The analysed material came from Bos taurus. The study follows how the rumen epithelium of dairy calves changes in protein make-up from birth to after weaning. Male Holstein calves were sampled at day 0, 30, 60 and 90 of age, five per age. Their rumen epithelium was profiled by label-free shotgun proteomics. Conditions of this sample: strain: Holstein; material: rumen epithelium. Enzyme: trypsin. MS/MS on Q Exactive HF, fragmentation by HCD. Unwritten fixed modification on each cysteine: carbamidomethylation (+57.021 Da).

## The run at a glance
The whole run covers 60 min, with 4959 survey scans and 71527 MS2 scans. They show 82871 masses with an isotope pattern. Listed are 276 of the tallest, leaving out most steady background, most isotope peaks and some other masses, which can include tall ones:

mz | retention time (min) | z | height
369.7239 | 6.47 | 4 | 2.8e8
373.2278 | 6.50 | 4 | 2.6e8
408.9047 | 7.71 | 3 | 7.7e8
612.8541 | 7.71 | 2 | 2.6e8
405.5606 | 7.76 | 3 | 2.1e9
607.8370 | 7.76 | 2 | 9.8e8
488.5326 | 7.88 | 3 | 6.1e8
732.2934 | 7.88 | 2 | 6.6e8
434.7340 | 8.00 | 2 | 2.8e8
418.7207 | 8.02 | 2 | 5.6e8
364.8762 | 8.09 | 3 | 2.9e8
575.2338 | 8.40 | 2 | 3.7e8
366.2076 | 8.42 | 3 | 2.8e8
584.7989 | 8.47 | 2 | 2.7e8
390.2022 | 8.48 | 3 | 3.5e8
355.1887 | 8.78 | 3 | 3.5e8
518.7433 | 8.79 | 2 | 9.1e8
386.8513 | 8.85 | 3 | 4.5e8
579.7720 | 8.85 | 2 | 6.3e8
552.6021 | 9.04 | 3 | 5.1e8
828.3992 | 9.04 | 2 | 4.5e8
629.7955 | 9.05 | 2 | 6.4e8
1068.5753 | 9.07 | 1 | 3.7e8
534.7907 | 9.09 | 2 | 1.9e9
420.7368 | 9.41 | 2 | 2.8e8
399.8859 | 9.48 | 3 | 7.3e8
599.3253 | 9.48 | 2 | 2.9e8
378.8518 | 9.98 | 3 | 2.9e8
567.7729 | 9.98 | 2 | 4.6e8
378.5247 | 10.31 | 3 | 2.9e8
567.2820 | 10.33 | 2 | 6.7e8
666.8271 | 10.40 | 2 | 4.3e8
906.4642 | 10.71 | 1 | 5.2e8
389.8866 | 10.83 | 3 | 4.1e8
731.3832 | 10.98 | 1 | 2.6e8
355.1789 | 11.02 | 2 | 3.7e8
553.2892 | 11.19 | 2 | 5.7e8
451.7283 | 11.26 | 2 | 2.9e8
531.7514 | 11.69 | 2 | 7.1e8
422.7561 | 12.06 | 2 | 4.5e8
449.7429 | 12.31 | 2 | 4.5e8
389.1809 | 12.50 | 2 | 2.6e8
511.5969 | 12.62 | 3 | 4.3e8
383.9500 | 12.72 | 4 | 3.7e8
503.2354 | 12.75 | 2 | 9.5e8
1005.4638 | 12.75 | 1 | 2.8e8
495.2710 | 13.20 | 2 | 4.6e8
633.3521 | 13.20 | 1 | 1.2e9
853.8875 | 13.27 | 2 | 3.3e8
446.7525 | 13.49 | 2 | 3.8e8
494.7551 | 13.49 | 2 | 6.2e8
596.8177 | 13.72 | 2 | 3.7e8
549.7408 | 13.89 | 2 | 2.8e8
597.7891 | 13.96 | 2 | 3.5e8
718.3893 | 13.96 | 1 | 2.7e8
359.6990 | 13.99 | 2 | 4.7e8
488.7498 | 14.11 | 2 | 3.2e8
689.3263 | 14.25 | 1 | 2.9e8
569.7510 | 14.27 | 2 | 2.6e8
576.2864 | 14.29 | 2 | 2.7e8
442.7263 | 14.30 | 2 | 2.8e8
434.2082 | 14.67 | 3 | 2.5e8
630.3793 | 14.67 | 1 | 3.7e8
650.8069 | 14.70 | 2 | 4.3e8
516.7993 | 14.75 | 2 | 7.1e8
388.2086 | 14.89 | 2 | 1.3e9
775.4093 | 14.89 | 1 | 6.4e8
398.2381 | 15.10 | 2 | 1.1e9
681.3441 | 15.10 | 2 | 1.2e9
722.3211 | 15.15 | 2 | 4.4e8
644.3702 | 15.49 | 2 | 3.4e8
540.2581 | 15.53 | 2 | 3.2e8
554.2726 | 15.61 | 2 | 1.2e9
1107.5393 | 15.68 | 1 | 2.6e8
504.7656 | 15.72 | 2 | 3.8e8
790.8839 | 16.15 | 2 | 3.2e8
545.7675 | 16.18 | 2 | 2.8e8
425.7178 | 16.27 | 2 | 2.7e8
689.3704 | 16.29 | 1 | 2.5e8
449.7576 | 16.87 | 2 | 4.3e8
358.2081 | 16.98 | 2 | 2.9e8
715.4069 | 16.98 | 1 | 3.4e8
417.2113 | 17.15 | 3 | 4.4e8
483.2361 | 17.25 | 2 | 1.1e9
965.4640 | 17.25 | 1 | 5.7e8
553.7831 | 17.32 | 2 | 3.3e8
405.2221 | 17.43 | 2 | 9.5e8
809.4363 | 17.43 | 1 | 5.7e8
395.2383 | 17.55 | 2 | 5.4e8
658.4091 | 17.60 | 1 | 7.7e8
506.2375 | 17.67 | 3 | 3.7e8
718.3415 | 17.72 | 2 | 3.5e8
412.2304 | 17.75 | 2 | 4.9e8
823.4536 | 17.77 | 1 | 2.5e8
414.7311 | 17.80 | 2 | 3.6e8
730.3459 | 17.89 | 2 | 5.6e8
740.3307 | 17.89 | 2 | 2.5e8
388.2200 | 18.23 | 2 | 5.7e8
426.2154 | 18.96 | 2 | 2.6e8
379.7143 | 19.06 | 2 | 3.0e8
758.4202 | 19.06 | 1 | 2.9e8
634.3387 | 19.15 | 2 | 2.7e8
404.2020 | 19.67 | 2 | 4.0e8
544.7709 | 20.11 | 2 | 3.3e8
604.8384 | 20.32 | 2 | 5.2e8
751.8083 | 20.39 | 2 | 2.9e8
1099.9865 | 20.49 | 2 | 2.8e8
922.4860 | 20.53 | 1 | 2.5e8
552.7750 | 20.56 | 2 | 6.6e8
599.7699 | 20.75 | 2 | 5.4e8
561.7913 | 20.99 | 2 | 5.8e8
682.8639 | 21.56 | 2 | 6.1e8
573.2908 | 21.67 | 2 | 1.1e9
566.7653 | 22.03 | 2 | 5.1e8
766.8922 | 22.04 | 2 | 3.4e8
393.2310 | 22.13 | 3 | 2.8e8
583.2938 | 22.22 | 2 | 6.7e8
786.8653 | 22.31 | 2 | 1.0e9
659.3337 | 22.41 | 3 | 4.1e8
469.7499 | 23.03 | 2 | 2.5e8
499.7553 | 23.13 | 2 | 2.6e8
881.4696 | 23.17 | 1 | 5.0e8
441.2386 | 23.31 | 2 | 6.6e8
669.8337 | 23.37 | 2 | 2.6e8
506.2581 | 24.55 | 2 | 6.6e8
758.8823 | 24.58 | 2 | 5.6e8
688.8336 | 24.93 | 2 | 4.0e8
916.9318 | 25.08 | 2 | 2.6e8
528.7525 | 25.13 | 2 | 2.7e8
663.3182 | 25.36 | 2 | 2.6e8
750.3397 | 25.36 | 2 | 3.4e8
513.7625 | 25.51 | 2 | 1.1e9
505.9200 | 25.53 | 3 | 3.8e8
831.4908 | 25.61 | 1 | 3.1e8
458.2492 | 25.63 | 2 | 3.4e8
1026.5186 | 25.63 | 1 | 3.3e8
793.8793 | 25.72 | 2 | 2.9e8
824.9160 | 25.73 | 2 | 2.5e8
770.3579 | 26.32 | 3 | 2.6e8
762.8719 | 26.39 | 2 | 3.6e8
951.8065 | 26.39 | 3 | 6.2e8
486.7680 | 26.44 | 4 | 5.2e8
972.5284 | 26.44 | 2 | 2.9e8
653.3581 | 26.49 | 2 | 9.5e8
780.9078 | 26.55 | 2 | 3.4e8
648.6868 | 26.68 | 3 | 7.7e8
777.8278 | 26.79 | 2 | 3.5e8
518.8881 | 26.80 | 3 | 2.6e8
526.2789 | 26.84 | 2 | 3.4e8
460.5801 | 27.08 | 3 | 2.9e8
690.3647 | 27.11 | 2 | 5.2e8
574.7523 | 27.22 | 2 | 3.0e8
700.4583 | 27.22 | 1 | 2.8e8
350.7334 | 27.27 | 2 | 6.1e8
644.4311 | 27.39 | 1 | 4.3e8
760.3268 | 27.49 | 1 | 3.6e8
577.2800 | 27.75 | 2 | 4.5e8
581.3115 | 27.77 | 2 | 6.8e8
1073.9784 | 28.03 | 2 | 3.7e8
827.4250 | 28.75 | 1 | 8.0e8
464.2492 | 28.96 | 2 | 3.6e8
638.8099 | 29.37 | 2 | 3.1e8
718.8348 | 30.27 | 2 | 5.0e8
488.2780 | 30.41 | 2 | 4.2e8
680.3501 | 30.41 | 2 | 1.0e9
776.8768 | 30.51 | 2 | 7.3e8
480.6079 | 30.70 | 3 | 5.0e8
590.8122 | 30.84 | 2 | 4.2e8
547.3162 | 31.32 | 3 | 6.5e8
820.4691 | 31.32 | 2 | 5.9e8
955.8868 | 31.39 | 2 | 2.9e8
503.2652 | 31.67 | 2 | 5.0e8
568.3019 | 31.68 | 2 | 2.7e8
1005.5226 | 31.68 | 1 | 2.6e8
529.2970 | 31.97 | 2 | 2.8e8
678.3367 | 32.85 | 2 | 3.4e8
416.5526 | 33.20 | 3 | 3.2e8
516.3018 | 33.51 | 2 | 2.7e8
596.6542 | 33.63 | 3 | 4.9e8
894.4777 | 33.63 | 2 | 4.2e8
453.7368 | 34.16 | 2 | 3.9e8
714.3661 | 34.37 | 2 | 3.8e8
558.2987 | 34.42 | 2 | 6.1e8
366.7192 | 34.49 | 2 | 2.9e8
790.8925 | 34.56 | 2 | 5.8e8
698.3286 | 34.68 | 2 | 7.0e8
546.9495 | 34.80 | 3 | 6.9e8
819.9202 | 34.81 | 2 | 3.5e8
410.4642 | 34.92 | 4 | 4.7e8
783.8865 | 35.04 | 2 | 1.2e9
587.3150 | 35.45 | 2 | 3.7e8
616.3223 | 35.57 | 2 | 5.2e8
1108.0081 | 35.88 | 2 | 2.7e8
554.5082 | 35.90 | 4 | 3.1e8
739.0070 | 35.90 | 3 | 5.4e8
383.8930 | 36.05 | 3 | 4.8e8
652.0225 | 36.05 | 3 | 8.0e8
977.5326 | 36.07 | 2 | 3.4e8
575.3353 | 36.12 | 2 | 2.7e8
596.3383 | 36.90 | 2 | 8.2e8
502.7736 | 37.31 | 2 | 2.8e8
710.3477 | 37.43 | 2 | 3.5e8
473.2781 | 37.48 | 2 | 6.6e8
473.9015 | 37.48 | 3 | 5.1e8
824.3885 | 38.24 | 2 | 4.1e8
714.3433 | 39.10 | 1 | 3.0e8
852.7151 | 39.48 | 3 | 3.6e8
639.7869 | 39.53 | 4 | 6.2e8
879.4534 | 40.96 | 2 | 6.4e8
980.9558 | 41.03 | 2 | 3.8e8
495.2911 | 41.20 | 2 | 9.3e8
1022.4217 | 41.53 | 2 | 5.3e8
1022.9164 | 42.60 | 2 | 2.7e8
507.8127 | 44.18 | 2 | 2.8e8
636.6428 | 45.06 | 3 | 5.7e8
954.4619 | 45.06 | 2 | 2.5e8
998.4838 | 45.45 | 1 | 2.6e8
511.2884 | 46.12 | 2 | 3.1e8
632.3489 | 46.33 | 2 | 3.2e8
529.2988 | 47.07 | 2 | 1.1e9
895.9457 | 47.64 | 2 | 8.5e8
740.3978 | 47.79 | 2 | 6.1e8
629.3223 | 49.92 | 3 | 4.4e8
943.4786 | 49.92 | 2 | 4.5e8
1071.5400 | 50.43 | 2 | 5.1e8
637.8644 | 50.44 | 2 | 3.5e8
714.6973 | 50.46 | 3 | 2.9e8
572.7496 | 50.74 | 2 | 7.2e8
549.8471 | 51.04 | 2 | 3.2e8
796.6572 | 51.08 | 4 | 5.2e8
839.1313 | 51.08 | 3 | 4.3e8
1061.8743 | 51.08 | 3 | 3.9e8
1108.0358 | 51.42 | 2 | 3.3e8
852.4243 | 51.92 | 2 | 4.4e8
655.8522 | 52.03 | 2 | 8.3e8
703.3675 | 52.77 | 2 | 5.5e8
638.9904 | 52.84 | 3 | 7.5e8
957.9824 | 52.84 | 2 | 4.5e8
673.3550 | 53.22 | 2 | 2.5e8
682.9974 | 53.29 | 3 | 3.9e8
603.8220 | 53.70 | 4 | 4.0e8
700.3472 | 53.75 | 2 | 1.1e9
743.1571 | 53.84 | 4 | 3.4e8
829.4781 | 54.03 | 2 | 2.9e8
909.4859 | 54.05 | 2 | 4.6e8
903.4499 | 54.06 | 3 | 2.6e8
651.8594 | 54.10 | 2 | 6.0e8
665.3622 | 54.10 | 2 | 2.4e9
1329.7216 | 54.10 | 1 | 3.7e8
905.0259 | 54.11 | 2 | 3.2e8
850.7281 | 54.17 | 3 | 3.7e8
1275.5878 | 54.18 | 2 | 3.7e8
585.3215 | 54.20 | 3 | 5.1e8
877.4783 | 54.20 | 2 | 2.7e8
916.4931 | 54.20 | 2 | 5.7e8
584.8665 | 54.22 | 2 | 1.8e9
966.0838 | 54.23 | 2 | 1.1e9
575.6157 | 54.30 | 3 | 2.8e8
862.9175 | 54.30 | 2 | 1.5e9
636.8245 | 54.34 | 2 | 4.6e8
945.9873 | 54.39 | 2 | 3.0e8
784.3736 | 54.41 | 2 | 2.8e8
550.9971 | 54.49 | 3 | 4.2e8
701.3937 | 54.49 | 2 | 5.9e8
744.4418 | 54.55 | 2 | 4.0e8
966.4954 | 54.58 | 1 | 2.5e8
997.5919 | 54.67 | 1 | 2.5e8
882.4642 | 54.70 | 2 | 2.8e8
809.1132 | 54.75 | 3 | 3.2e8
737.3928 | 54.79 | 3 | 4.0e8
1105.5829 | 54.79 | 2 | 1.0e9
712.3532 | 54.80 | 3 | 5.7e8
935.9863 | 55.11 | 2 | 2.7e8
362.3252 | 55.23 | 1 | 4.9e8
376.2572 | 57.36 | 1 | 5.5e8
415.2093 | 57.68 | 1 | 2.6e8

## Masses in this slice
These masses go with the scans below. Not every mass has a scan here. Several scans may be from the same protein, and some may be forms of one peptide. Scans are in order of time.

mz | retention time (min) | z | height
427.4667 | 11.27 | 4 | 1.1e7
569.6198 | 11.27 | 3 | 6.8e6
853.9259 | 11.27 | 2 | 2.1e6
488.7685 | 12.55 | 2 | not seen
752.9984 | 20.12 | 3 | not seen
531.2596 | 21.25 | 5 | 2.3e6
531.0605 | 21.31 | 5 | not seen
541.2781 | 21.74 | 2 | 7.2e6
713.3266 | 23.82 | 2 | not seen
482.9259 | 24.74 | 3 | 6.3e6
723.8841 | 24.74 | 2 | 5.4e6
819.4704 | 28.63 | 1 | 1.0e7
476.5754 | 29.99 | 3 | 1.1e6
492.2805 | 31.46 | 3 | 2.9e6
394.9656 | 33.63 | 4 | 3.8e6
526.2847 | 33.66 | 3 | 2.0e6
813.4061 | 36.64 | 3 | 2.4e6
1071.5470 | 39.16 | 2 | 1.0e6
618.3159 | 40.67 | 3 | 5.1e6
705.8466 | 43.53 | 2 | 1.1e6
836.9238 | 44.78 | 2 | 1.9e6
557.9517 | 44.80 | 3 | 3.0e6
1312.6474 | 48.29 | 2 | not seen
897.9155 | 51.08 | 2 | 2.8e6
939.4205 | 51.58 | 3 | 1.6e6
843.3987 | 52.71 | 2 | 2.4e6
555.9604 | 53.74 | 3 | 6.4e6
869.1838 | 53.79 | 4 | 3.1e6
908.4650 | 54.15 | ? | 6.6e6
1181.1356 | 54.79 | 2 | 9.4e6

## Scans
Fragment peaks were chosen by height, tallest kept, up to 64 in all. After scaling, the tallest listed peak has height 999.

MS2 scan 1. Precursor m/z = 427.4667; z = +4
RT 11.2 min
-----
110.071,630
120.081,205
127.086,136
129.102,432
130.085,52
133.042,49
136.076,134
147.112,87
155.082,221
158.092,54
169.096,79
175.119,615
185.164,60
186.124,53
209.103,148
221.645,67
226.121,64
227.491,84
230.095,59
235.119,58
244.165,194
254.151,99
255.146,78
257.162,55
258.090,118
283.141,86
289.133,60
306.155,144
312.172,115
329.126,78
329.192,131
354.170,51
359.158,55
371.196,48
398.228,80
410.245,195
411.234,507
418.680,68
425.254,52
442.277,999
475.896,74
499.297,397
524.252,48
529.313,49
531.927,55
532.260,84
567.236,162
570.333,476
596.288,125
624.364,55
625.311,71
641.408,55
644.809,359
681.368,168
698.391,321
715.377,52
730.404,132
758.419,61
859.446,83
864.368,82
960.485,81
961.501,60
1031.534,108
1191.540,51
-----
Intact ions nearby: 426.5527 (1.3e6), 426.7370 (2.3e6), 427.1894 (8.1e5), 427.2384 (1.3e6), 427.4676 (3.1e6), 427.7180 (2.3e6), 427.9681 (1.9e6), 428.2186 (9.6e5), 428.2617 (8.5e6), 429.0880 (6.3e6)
Assigned peaks:
442.277 y4
110.071 imm. H
175.119 y1
644.809 y11(2+)
306.155 int(PAH)
730.404 y6
596.288 y10(2+)
1031.534 y9
532.260 y14(3+) isotope
859.446 y7
960.485 y8
329.126 int(PCA)
475.896 y12(3+)
221.645 y4(2+)
531.927 y14(3+)
257.162 y2-NH3
158.092 y1-NH3
425.254 y4-NH3
133.042 imm. C(cam)
Suggested sequence: LPAHPCATECKPAVR
Chance of being right: 0.99
Source protein: Keratin 36 (KRT36, F1MI98) (or a close relative)
Probably co-isolated: GPQAGLGPR [z=2] - b2 155.082, b3 283.141, y3 329.192, y5 499.297, y6 570.333, y7 698.391

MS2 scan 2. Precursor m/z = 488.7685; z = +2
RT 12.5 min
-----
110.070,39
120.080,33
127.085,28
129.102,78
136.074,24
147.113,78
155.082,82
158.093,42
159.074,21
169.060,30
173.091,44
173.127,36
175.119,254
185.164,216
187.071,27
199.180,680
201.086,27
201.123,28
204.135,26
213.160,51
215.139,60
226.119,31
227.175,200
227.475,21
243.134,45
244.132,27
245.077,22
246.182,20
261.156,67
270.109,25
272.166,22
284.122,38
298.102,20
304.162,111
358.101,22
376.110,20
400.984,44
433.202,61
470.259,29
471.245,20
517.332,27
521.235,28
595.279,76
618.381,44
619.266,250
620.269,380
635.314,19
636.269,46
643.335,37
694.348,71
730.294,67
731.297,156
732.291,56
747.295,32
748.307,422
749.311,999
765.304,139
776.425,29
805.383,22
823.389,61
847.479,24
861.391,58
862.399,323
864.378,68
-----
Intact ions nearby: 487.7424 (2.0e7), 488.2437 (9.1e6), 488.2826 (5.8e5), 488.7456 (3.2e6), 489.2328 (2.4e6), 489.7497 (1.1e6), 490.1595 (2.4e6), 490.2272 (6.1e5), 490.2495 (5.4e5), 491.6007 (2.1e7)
Assigned peaks:
147.113 y1
129.102 y1-H2O
618.381 y6
173.091 a2
517.332 y5
201.086 b2
270.109 b3-H2O
847.479 y9
246.182 y2
Suggested sequence: EASATGTLVK
Chance of being right: 0.90
Source protein: Microtubule actin crosslinking factor 1 (MACF1, A0AAA9S484)

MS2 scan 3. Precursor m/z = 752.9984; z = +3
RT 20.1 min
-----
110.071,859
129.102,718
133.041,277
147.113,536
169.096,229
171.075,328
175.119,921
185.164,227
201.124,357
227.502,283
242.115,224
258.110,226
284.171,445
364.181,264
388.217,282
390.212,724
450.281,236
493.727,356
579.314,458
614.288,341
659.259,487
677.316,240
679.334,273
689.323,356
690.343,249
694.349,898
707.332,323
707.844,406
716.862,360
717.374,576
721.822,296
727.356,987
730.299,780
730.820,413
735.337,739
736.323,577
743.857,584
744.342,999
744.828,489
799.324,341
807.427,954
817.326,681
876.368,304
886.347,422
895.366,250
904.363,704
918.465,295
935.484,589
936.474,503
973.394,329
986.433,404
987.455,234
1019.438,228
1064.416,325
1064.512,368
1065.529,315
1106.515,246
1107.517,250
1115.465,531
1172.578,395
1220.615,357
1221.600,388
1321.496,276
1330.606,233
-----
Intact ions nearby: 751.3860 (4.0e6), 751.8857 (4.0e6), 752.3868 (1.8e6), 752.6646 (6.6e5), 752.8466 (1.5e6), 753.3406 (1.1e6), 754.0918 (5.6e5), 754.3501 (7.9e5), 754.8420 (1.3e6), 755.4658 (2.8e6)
Assigned peaks:
807.427 y6
694.349 y5
730.299 b6
129.102 y1-H2O
904.363 b8
817.326 b7
935.484 y7
147.113 y1
659.259 b5
579.314 y4
886.347 b8-H2O
799.324 b7-H2O
876.368 a8
918.465 y7-NH3
133.041 imm. C(cam)
1321.496 b11
677.316 y5-NH3
450.281 y3
Suggested sequence: EREEDASSCQEQLDEFRK via the M+1 peak
Chance of being right: 0.75
Close rivals: EREEDASSCQEQ(+0.98)LDEFRK (0.15)
Source protein: Microtubule actin crosslinking factor 1 (MACF1, A0AAA9S484)

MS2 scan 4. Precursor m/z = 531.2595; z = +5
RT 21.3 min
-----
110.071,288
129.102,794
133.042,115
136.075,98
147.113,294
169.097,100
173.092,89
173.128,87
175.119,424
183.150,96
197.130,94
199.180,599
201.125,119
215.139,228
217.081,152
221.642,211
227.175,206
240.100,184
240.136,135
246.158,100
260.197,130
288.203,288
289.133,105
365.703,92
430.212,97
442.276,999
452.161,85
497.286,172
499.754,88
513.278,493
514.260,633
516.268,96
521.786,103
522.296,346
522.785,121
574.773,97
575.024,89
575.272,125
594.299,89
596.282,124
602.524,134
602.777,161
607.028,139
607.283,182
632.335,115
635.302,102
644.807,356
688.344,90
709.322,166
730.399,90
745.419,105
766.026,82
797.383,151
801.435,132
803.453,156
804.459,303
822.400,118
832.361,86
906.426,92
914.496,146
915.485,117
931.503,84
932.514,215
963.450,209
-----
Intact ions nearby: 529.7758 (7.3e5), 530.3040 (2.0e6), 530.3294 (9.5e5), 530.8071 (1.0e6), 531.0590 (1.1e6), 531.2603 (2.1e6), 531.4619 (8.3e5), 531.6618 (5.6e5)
Assigned peaks:
442.276 y4
199.180 a2
175.119 y1
644.807 y11(2+)
110.071 imm. H
221.642 y4(2+)
227.175 b2
797.383 y14(2+)
596.282 y10(2+)
133.042 imm. C(cam)
430.212 y11(3+)
516.268 y9(2+)
365.703 y6(2+)
730.399 y6
766.026 y20(3+)
Suggested sequence: LLEGEDCKLPAHPCATECKPAVR via the M+1 peak
Chance of being right: 0.90
Source protein: Keratin 36 (KRT36, F1MI98) (or a close relative)

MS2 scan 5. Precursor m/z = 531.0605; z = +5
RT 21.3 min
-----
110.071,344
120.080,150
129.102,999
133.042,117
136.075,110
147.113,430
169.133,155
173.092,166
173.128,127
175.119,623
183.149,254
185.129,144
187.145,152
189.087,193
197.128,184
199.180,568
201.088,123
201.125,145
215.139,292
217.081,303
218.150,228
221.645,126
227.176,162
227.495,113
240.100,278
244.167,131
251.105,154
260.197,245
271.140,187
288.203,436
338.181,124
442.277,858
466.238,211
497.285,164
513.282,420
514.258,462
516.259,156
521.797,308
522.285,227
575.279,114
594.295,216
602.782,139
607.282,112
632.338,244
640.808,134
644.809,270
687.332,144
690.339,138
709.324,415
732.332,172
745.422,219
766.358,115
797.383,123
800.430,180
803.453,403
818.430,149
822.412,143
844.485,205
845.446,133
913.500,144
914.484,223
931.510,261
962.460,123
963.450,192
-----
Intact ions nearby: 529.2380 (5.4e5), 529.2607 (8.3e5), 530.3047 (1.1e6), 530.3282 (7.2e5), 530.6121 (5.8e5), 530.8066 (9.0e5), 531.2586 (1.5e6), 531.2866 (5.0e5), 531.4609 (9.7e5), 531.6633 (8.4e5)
Against scan 1, the neutral mass is about 944.43 Da heavier. Recurring here: scan 1's y1, y4, y4(2+) and y11(2+).
Assigned peaks:
442.277 y4
175.119 y1
199.180 a2
110.071 imm. H
644.809 y11(2+)
227.176 b2
221.645 y4(2+)
797.383 y14(2+)
133.042 imm. C(cam)
Suggested sequence: LLEGEDCKLPAHPCATECKPAVR
Chance of being right: 0.90
Source protein: Keratin 36 (KRT36, F1MI98) (or a close relative)
Probably co-isolated: KQSVEDILK [z=2] - y1 147.113, y2 260.197, b6 687.332, y7 803.453, b8 913.500, y8 931.510

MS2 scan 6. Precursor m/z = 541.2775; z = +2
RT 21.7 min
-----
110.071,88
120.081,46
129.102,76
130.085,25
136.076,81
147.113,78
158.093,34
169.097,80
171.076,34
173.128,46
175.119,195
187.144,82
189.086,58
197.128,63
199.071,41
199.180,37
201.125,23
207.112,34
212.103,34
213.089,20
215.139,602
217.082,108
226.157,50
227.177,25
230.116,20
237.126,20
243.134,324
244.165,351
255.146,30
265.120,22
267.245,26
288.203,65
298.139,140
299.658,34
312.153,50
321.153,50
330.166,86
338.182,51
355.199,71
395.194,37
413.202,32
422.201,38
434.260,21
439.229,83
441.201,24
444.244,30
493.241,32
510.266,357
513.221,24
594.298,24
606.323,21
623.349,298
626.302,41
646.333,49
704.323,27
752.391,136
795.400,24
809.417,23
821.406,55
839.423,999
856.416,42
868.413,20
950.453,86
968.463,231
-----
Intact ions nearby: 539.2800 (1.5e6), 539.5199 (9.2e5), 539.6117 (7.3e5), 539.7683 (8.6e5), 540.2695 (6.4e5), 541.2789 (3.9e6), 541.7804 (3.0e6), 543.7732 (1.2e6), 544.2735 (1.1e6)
Assigned peaks:
839.423 y7
215.139 a2
510.266 y4
243.134 b2
623.349 y5
968.463 y8
175.119 y1
752.391 y6
217.082 int(ES)
330.166 b3
950.453 y8-H2O
439.229 y3
136.076 imm. Y
189.086 int(ES-CO)
821.406 y7-H2O
338.182 y2
321.153 y2-NH3
312.153 b3-H2O
199.071 int(ES-H2O)
422.201 y3-NH3
158.093 y1-NH3
493.241 y4-NH3
441.201 b4-H2O
265.120 int(TY)
606.323 y5-NH3
Suggested sequence: LESEIATYR
Chance of being right: 0.99
Source protein: Keratin 36 (KRT36, F1MI98) (or a close relative)

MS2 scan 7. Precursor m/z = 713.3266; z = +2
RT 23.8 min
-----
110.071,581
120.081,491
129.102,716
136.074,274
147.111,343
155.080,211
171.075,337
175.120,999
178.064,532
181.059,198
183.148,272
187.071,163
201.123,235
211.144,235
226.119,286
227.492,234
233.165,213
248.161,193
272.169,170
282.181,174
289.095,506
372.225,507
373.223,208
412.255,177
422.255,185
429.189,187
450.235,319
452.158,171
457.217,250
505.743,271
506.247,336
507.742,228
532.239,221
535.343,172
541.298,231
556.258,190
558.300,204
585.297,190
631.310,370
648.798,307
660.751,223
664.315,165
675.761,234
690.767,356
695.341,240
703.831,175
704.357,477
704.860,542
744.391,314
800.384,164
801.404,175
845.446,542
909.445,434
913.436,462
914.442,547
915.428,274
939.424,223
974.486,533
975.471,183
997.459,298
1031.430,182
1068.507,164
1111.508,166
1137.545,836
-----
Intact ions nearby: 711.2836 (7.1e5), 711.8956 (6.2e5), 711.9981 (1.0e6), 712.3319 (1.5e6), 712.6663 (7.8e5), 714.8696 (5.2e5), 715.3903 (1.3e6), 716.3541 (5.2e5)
Assigned peaks:
175.120 y1
1137.545 y9
845.446 y7
974.486 y8
289.095 b2
631.310 y5
744.391 y6
136.074 imm. Y
532.239 y4
452.158 b3
Suggested sequence: CQYETLVENNR
Chance of being right: 0.99
Source protein: Keratin 36 (KRT36, F1MI98) (or a close relative)

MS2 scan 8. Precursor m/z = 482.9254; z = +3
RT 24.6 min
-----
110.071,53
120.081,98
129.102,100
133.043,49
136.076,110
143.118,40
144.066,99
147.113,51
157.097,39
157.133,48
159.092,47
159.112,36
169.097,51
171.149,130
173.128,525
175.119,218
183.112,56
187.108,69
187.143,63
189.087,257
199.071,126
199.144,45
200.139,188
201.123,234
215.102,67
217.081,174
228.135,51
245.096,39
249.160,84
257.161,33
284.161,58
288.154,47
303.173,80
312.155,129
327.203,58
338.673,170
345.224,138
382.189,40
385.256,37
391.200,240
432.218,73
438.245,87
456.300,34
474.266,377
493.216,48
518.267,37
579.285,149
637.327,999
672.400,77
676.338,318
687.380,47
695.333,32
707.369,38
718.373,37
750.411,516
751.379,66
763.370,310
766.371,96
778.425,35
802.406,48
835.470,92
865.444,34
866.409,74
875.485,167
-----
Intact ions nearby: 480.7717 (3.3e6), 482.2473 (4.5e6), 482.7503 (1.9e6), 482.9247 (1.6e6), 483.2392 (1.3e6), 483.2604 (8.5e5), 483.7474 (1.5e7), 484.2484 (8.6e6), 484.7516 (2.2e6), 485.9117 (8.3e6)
Assigned peaks:
175.119 y1
200.139 a2
875.485 y8
438.245 y8(2+)
110.071 imm. H
228.135 b2
133.043 imm. C(cam)
518.267 y9(2+)
385.256 y3
778.425 y7
456.300 y4
Suggested sequence: NLALCPANHAPLR
Chance of being right: 0.90
Source protein: Catenin beta-1 (CTNNB1, Q0VCX4)

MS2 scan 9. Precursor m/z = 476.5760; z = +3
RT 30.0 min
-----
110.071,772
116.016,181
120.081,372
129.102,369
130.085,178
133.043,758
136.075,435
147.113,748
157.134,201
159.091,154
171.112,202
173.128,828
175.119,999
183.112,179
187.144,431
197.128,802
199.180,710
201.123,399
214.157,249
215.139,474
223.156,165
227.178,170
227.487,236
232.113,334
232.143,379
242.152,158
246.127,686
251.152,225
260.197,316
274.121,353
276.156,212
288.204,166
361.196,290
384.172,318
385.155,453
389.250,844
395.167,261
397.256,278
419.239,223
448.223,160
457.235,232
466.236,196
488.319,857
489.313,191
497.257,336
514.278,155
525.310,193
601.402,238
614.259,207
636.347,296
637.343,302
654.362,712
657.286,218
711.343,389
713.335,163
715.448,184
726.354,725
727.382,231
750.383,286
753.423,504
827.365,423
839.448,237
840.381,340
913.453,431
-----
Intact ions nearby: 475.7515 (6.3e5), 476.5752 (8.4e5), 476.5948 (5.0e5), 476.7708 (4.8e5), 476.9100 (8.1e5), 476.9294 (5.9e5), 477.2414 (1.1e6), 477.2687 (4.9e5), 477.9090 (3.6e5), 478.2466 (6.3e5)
Assigned peaks:
110.071 imm. H
133.043 imm. C(cam)
147.113 y1
654.362 y5
753.423 y6
385.155 b3-NH3
913.453 y7
129.102 y1-H2O
497.257 b4-H2O
384.172 b3-H2O
260.197 y2
637.343 y5-NH3
636.347 y5-H2O
397.256 y3
395.167 int(EQH)
214.157 a2
457.235 y7(2+)
657.286 b5-H2O
525.310 y4
130.085 y1-NH3
448.223 y7-H2O(2+)
242.152 b2
Suggested sequence: QLCLCVEQHLK
Chance of being right: 0.99
Source protein: Microtubule actin crosslinking factor 1 (MACF1, A0AAA9S484)
Probably co-isolated: TPYHDVNIVTIR [z=3] - y1 175.119, y2 288.204, y3 389.250, y4 488.319, y5 601.402, b5 614.259, y6 715.448, b7 827.365

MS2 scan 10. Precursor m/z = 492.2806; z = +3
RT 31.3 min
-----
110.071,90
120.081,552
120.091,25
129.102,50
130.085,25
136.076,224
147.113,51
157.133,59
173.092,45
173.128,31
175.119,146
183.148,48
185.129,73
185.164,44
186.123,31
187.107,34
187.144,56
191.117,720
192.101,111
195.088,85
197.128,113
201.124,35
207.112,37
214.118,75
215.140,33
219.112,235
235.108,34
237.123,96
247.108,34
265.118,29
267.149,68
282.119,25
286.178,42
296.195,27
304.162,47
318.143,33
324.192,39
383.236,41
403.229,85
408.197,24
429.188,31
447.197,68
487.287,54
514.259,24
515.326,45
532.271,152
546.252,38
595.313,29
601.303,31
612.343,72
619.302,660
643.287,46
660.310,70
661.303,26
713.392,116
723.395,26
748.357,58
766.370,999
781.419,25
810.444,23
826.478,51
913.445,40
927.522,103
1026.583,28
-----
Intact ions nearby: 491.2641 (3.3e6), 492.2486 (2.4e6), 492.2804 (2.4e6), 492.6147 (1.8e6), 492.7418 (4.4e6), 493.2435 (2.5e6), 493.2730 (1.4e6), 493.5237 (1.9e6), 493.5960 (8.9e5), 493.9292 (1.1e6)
Assigned peaks:
136.076 imm. Y
713.392 y6
927.522 y8
237.123 a2
110.071 imm. H
612.343 y5
147.113 y1
826.478 y7
129.102 y1-H2O
383.236 y3
247.108 b2-H2O
318.143 b3-H2O
265.118 b2
595.313 y5-NH3
1026.583 y9
130.085 y1-NH3
Suggested sequence: YTALVTLTTQHVK
Chance of being right: 0.99
Source protein: Microtubule actin crosslinking factor 1 (MACF1, A0AAA9S484)

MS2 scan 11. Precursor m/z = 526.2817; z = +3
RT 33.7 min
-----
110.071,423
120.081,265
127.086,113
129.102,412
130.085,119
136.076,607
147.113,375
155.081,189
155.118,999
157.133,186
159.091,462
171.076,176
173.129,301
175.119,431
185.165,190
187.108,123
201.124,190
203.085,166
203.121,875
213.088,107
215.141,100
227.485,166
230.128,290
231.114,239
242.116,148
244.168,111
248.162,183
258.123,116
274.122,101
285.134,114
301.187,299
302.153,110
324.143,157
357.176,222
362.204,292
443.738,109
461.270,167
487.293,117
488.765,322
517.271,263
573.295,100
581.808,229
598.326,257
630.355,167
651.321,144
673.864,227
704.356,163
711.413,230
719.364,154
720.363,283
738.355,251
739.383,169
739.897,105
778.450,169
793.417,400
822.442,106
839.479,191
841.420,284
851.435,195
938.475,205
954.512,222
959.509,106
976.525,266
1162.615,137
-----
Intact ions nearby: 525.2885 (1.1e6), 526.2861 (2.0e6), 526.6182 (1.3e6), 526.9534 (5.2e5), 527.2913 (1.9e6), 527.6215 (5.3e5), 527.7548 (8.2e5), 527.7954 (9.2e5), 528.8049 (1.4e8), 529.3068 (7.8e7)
Assigned peaks:
203.121 a2
159.091 imm. W
110.071 imm. H
129.102 y1-H2O
147.113 y1
488.765 y8(2+)
362.204 y3
720.363 b6-H2O
976.525 y8
598.326 y5
231.114 b2
711.413 y6
581.808 y9(2+)
673.864 y11(2+)
839.479 y7
248.162 y2
739.383 y12(2+)
461.270 y4
1162.615 y9
130.085 y1-NH3
302.153 b3
822.442 y7-NH3
959.509 y8-NH3
573.295 y9-NH3(2+)
Suggested sequence: VMALWHQLHVNTK
Chance of being right: 0.99
Source protein: Microtubule actin crosslinking factor 1 (MACF1, A0AAA9S484)

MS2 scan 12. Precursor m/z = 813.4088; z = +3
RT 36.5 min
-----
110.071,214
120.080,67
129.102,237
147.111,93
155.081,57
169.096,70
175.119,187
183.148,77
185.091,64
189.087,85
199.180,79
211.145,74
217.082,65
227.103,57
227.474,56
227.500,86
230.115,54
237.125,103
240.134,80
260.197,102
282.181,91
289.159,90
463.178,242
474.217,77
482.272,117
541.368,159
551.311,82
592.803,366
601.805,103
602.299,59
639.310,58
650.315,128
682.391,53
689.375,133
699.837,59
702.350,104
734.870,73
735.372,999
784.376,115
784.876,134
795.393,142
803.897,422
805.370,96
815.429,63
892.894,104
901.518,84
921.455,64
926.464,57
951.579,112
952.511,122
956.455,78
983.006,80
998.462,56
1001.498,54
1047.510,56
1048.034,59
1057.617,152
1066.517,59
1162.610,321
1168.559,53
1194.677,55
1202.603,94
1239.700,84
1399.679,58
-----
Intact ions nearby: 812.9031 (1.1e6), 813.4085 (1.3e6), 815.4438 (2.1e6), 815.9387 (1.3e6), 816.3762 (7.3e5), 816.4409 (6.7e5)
Assigned peaks:
129.102 y1-H2O
110.071 imm. H
541.368 y5
951.579 y9
892.894 b17(2+)
260.197 y2
147.111 y1
189.087 a2
1239.700 y13
983.006 y19(2+)
474.217 b4
217.082 b2
926.464 y18(2+)
1047.510 y20(2+)
Suggested sequence: SEKELESMHQGGSSPEALPALLK
Chance of being right: 0.90
Source protein: Microtubule actin crosslinking factor 1 (MACF1, A0AAA9S484)

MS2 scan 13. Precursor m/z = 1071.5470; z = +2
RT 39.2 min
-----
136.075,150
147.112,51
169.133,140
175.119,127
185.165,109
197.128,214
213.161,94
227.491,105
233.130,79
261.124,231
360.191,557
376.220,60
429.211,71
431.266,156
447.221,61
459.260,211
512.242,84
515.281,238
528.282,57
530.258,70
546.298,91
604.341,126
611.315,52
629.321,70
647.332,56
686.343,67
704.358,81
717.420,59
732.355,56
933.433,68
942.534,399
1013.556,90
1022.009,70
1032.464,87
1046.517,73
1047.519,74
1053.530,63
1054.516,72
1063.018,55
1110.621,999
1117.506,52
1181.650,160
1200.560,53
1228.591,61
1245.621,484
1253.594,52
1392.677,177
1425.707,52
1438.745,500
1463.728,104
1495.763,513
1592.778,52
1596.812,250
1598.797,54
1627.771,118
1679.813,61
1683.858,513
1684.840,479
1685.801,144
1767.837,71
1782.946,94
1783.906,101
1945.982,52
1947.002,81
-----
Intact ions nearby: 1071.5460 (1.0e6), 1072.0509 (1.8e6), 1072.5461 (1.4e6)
Assigned peaks:
1110.621 y10
360.191 b3
1683.858 y16
1495.763 y14
1438.745 y13
942.534 y8
1596.812 y15
261.124 int(PY)
197.128 b2
459.260 b4
1181.650 y11
431.266 a4
136.075 imm. Y
169.133 a2
175.119 y1
604.341 y5
1782.946 y17
546.298 b5
1013.556 y9
1032.464 b10
704.358 b7
1947.002 y18 isotope
233.130 int(PY-CO)
629.321 b6-H2O
1022.009 y19(2+)
686.343 b7-H2O
447.221 int(PYVS)
717.420 y6
528.282 b5-H2O
647.332 b6
1200.560 b12
1425.707 b14
1945.982 y18
Suggested sequence: VPYVSTGPCAPAPQLSTQIR
Chance of being right: 0.99
Source protein: Keratin 36 (KRT36, F1MI98) (or a close relative)

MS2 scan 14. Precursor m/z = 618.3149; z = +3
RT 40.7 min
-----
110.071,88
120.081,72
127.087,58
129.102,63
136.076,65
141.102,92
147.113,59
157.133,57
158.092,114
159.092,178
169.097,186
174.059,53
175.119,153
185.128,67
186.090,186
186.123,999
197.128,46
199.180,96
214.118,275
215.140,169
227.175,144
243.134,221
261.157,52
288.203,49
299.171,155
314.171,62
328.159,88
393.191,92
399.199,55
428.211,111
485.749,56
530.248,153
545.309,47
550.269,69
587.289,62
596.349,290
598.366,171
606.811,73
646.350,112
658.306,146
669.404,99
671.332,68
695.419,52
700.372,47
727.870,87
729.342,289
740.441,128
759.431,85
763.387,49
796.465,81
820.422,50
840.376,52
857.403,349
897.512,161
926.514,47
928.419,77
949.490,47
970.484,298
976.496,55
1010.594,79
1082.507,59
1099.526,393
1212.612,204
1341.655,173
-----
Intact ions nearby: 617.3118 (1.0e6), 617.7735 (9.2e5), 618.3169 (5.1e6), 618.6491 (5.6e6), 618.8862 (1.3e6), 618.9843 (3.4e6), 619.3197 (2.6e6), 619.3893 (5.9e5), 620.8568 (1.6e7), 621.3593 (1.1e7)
Assigned peaks:
186.123 a2
1099.526 y9
857.403 y7
970.484 y8
729.342 y6
214.118 b2
243.134 int(LE)
1212.612 y10
1341.655 y11
215.140 int(LE-CO)
299.171 int(NAL)
175.119 y1
530.248 y4
658.306 y5
158.092 y1-NH3
428.211 int(NALE)
393.191 y3
110.071 imm. H
328.159 b3
727.870 y12(2+)
606.811 y10(2+)
550.269 y9(2+)
671.332 y11(2+)
185.128 int(AL)
314.171 int(ALE)
1082.507 y9-NH3
157.133 int(AL-CO)
485.749 y8(2+)
399.199 b4
840.376 y7-NH3
820.422 y14(2+)
763.387 y13(2+)
Suggested sequence: NVNALEIELQAQHSMR
Chance of being right: 0.99
Source protein: Keratin 36 (KRT36, F1MI98) (or a close relative)
Probably co-isolated: ILITTVPPNLR [z=2] - b2 227.175, y2 288.203, y5 596.349, y6 695.419, y7 796.465, y8 897.512, y9 1010.594

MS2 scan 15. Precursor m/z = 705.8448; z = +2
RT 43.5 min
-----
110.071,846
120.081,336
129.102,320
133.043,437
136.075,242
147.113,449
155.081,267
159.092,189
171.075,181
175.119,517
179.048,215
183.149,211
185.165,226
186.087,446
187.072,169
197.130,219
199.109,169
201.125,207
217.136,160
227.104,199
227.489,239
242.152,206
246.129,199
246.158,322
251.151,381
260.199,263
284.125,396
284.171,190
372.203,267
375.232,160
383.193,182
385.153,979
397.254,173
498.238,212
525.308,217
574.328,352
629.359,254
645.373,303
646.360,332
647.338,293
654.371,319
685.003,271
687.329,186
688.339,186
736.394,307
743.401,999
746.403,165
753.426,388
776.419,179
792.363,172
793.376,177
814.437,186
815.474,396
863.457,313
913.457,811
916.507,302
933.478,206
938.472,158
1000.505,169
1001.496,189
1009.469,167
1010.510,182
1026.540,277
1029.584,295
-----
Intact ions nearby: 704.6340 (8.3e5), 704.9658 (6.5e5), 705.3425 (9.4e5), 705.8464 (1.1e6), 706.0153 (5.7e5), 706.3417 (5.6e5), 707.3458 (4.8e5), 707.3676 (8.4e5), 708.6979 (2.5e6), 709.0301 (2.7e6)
Compared with scan 9, the neutral mass is about 17.03 Da lighter. Recurring here: scan 9's y1, y2, y3, y6 and y7.
Assigned peaks:
385.153 b3
110.071 imm. H
913.457 y7
147.113 y1
133.043 imm. C(cam)
753.426 y6
129.102 y1-H2O
736.394 y6-NH3
1026.540 y8
260.199 y2
197.130 a2
498.238 b4
397.254 y3
Suggested sequence: (-17.03)-QLCLCVEQHLK
Chance of being right: 0.99
Source protein: Microtubule actin crosslinking factor 1 (MACF1, A0AAA9S484)

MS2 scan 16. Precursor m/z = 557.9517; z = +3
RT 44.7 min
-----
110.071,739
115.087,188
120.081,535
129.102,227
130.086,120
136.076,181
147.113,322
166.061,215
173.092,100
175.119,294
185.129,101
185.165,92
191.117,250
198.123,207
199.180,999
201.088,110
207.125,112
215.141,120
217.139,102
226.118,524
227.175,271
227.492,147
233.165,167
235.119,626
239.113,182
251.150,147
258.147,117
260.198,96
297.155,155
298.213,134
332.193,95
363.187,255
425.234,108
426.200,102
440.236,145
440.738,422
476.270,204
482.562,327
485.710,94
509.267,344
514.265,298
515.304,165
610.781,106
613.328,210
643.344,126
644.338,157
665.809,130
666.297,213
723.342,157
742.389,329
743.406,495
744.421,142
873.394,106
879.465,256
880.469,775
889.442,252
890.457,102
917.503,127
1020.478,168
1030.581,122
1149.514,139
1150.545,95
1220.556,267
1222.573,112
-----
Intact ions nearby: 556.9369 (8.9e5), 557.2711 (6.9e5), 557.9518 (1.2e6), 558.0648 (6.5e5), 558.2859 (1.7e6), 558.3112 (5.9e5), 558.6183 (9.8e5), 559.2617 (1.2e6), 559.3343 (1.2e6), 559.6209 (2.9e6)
Assigned peaks:
199.180 a2
110.071 imm. H
120.081 imm. F
482.562 y12(3+)
147.113 y1
227.175 b2
1220.556 y10
363.187 y3
889.442 y7
129.102 y1-H2O
666.297 y11-NH3(2+)
613.328 y5
476.270 y4
1020.478 y8
723.342 y12(2+)
297.155 int(PQA)
1149.514 y9
665.809 y11-H2O(2+)
130.086 y1-NH3
258.147 y2-H2O
610.781 y10(2+)
426.200 int(PQAE)
173.092 y3-H2O(2+)
Suggested sequence: LLPQAEMFEHLSEK
Chance of being right: 0.99
Source protein: Microtubule actin crosslinking factor 1 (MACF1, A0AAA9S484)

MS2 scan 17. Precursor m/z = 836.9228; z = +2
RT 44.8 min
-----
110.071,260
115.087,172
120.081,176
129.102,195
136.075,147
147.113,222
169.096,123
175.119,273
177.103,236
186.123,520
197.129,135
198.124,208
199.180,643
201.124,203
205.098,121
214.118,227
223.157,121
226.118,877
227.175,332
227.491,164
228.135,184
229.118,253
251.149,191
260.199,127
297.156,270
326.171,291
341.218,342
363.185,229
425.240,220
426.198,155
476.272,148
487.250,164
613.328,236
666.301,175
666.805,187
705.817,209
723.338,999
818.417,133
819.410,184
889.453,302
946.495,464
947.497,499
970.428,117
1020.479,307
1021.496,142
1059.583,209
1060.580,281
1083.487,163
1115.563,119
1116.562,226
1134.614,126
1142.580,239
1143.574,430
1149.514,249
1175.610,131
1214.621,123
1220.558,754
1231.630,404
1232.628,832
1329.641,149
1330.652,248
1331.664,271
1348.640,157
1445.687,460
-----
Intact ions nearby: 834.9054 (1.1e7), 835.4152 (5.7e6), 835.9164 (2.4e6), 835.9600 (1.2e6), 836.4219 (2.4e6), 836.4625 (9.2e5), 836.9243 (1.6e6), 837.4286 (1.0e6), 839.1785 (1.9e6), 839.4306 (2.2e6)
Assigned peaks:
723.338 y12(2+)
1220.558 y10
199.180 a2
1445.687 y12
227.175 b2
1020.479 y8
889.453 y7
297.156 int(PQA)
110.071 imm. H
1149.514 y9
613.328 y5
363.185 y3
147.113 y1
129.102 y1-H2O
666.805 y11-NH3(2+) isotope
120.081 imm. F
666.301 y11-NH3(2+)
1348.640 y11
426.198 int(PQAE)
476.272 y4
Suggested sequence: LLPQAEMFEHLSEK via the M+1 peak
Chance of being right: 0.99
Source protein: Microtubule actin crosslinking factor 1 (MACF1, A0AAA9S484)

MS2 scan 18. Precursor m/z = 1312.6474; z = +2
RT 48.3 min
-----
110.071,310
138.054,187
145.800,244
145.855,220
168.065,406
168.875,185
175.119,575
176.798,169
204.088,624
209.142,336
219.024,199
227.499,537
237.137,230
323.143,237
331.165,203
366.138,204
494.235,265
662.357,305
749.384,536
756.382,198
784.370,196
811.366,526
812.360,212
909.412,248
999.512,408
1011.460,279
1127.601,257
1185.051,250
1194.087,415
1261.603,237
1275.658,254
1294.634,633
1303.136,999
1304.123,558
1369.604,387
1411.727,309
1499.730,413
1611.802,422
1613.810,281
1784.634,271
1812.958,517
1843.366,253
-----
Assigned peaks:
1303.136 precursor-H2O(2+)
175.119 y1
749.384 y7
811.366 b7
1812.958 y16
1194.087 y21(2+)
1499.730 y13
999.512 y9
209.142 a2
110.071 imm. H
662.357 y6
1011.460 b9
494.235 b4
1275.658 y11
1185.051 y21-H2O(2+)
237.137 b2
Suggested sequence: HVQETTDSILSHFQ(+0.98)HLSSSLAER via the M+1 peak
Chance of being right: 0.80
Close rivals: HVQETTDSILSHFQHLSSSLAER via the M+2 peak (0.05)
Source protein: Microtubule actin crosslinking factor 1 (MACF1, A0AAA9S484)

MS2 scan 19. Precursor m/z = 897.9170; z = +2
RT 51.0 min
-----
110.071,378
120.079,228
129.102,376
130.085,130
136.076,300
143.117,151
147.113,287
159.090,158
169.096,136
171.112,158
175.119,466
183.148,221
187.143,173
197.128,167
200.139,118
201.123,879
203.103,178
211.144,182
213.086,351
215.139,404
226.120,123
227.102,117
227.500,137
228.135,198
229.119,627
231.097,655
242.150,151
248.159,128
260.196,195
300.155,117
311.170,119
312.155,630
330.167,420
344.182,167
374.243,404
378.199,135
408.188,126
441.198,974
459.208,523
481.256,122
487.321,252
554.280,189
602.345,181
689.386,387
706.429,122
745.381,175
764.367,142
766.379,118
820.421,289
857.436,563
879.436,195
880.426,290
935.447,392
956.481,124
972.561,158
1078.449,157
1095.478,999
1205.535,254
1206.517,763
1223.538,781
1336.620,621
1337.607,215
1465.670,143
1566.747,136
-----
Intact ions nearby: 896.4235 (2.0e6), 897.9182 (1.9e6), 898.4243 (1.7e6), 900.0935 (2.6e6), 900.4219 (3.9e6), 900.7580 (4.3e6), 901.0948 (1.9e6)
Assigned peaks:
1095.478 y9
441.198 b4-H2O
201.123 a2
1223.538 y10
1206.517 y10-NH3
231.097 int(TE)
312.155 b3-H2O
229.119 b2
1336.620 y11
459.208 b4
330.167 b3
374.243 y3
215.139 int(LT)
935.447 y8
689.386 y6
129.102 y1-H2O
213.086 int(TE-H2O)
820.421 y7
147.113 y1
1205.535 y10-H2O
487.321 y4
228.135 int(IN)
260.196 y2
554.280 b5-H2O
602.345 y5
203.103 int(TE-CO)
187.143 int(LT-CO)
344.182 int(LTE)
197.128 int(LT-H2O)
1078.449 y9-NH3
242.150 int(IQ)
1465.670 y12
130.085 y1-NH3
200.139 int(IN-CO)
Suggested sequence: DLTEIQCDMSDINLK
Chance of being right: 0.99
Source protein: Microtubule actin crosslinking factor 1 (MACF1, A0AAA9S484)

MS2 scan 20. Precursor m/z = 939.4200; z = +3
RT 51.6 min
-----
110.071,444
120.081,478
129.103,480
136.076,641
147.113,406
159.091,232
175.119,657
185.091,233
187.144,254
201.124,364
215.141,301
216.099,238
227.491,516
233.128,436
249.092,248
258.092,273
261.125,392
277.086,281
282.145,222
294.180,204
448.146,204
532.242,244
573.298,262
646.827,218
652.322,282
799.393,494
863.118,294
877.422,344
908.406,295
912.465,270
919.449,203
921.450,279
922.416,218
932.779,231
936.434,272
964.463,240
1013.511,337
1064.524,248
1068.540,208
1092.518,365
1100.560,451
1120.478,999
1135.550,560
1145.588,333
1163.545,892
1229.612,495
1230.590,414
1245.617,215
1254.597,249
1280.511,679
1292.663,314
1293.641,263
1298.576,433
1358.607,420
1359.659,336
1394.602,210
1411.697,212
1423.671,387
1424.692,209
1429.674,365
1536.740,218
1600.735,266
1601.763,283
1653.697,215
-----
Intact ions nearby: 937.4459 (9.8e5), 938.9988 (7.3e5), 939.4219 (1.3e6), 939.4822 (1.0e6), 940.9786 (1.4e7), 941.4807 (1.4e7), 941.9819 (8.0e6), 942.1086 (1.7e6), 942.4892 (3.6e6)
Assigned peaks:
1120.478 y8
1163.545 b9
1280.511 y9
136.076 imm. Y
1135.550 a9
129.103 y1-H2O
120.081 imm. F
147.113 y1
1423.671 b11
1092.518 b8
877.422 b6
908.406 y6
1064.524 a8
964.463 b7
159.091 imm. W
1536.740 b12
1653.697 y12
294.180 y2
Suggested sequence: IREWYESQAPYICPDYQCYFK
Chance of being right: 0.99
Source protein: Keratin 36 (KRT36, F1MI98) (or a close relative)

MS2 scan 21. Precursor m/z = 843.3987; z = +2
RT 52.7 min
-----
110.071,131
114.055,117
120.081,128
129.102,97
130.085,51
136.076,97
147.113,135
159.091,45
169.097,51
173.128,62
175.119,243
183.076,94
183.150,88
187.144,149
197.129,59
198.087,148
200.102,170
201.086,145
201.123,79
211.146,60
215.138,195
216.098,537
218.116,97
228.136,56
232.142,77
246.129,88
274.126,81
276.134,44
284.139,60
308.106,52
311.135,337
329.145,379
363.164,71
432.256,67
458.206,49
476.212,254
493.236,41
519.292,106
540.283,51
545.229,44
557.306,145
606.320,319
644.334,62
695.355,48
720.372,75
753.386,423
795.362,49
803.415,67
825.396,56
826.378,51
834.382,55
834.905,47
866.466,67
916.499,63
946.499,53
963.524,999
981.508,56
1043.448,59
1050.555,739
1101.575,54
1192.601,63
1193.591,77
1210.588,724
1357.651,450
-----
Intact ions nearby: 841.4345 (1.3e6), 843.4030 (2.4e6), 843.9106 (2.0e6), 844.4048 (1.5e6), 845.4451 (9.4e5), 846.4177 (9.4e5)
Assigned peaks:
963.524 y9
1050.555 y10
1210.588 y11
216.098 int(SQ)
1357.651 y12
753.386 y7
329.145 b3
311.135 b3-H2O
606.320 y6
476.212 b4
175.119 y1
198.087 int(SQ-H2O)
201.086 b2
120.081 imm. F
114.055 b1
519.292 y5
183.076 b2-H2O
183.150 int(PI-CO)
201.123 int(SI)
363.164 int(SQF)
432.256 y4
866.466 y8
173.128 int(SI-CO)
211.146 int(PI)
946.499 y9-NH3
308.106 int(FC)
458.206 b4-H2O
276.134 int(QF)
Suggested sequence: (+42.01)-ASQFCSPIFSSGSIR
Chance of being right: 0.99
Source protein: Keratin 36 (KRT36, F1MI98) (or a close relative)

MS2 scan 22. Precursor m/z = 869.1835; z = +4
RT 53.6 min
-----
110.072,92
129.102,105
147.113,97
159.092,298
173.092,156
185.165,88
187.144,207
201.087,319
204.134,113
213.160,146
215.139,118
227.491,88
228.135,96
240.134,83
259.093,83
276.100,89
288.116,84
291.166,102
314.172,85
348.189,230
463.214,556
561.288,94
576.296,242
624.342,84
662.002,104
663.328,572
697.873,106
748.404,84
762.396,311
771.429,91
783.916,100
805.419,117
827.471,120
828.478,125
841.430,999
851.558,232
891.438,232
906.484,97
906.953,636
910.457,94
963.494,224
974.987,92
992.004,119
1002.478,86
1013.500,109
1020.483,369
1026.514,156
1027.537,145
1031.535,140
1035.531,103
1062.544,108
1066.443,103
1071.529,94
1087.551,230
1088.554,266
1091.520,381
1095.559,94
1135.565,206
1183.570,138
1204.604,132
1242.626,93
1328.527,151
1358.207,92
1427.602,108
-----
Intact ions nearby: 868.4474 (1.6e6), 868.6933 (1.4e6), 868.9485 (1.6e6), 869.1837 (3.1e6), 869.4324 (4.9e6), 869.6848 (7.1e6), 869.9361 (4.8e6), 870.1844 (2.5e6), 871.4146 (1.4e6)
Assigned peaks:
201.087 b2
159.092 imm. W
1088.554 y11-NH3
1087.551 y11-H2O
173.092 a2
1031.535 y19(2+)
129.102 y1-H2O
147.113 y1
910.457 y17(2+)
1095.559 y20(2+)
1242.626 y12
110.072 imm. H
1358.207 y25(2+)
974.987 y18(2+)
Suggested sequence: AEWGSDLPSVELQLEAQQHIHASVEELGSSVK
Chance of being right: 0.90
Close rivals: TIGTKPVAHVDQFTADMLGSAELAEEVSLNGSGK via the M+1 peak (0.05)
Source protein: Microtubule actin crosslinking factor 1 (MACF1, A0AAA9S484)

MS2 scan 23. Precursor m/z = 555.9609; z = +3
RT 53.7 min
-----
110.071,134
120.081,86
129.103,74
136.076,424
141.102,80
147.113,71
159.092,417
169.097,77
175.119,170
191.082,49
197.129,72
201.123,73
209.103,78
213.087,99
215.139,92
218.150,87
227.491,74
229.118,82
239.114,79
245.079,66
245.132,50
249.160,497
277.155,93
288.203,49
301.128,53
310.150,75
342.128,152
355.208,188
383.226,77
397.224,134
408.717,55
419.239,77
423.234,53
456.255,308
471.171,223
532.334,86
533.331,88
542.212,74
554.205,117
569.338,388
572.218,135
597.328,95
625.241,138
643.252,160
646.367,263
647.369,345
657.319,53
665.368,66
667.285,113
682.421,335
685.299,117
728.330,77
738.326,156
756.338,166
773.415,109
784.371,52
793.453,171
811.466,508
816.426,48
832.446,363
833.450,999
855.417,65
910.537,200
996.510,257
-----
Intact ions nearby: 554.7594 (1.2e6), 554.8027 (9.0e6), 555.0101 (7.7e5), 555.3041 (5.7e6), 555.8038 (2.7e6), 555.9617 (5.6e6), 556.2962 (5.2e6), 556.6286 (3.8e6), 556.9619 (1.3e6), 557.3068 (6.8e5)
Assigned peaks:
811.466 y7
569.338 y5
682.421 y6
456.255 y4
471.171 int(PDEE)
910.537 y8
355.208 y3
793.453 y7-H2O
756.338 b7
643.252 b6
738.326 b7-H2O
342.128 int(PDE)
625.241 b6-H2O
572.218 int(PDEET)
110.071 imm. H
685.299 int(PDEETL)
218.150 y2
141.102 a2
169.097 b2
310.150 int(THA)
129.103 y1-H2O
542.212 b5
201.123 y2-NH3
147.113 y1
855.417 b8
423.234 int(LTHA)
Suggested sequence: APDEETLVELLTHAK
Chance of being right: 0.99
Source protein: Peptidyl-tRNA hydrolase 2, mitochondrial (PTRH2, Q3ZBL5)

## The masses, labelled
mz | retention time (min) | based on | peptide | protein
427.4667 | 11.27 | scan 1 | LPAHPCATECKPAVR | KRT36 (or a close relative)
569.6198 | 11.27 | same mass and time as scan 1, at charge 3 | LPAHPCATECKPAVR | KRT36 (or a close relative)
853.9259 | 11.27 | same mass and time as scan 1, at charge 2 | LPAHPCATECKPAVR | KRT36 (or a close relative)
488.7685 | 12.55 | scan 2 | EASATGTLVK | MACF1
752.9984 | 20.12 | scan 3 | EREEDASSCQEQLDEFRK via the M+1 peak (uncertain) | MACF1
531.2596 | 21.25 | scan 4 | LLEGEDCKLPAHPCATECKPAVR via the M+1 peak | KRT36 (or a close relative)
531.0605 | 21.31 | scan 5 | LLEGEDCKLPAHPCATECKPAVR | KRT36 (or a close relative)
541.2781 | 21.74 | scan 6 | LESEIATYR | KRT36 (or a close relative)
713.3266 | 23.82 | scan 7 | CQYETLVENNR | KRT36 (or a close relative)
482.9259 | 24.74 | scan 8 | NLALCPANHAPLR | CTNNB1
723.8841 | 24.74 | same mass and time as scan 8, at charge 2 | NLALCPANHAPLR | CTNNB1
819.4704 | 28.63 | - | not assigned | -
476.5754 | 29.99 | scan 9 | QLCLCVEQHLK | MACF1
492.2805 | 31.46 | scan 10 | YTALVTLTTQHVK | MACF1
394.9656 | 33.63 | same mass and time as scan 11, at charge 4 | VMALWHQLHVNTK | MACF1
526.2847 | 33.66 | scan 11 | VMALWHQLHVNTK | MACF1
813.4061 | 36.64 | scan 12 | SEKELESMHQGGSSPEALPALLK | MACF1
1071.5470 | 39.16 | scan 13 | VPYVSTGPCAPAPQLSTQIR | KRT36 (or a close relative)
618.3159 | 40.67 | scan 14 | NVNALEIELQAQHSMR | KRT36 (or a close relative)
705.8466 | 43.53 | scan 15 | (-17.03)-QLCLCVEQHLK | MACF1
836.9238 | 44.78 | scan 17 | LLPQAEMFEHLSEK via the M+1 peak | MACF1
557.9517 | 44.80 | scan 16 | LLPQAEMFEHLSEK | MACF1
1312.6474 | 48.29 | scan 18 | HVQETTDSILSHFQ(+0.98)HLSSSLAER via the M+1 peak (uncertain) | MACF1
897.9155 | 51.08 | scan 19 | DLTEIQCDMSDINLK | MACF1
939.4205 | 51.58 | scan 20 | IREWYESQAPYICPDYQCYFK | KRT36 (or a close relative)
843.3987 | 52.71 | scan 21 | (+42.01)-ASQFCSPIFSSGSIR | KRT36 (or a close relative)
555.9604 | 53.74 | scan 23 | APDEETLVELLTHAK | PTRH2
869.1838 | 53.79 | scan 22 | AEWGSDLPSVELQLEAQQHIHASVEELGSSVK | MACF1
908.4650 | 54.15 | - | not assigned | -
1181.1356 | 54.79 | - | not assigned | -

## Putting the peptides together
- Scans 1, 4, 5, 6, 7, 13, 14, 20 and 21: 8 peptides of Keratin 36 (KRT36, F1MI98). These scans cover residues 2-16, 122-142, 264-274, 312-327, 383-391 and 393-435 of its 456 residues.
- Scans 2, 3, 9, 10, 11, 12, 15, 16, 17, 18, 19 and 22: 10 peptides of Microtubule actin crosslinking factor 1 (MACF1, A0AAA9S484). These scans cover residues 564-595, 731-741, 901-913, 1350-1362, 3824-3846, 3884-3893, 4004-4026, 4142-4155, 4240-4257 and 4354-4368 of its 7426 residues.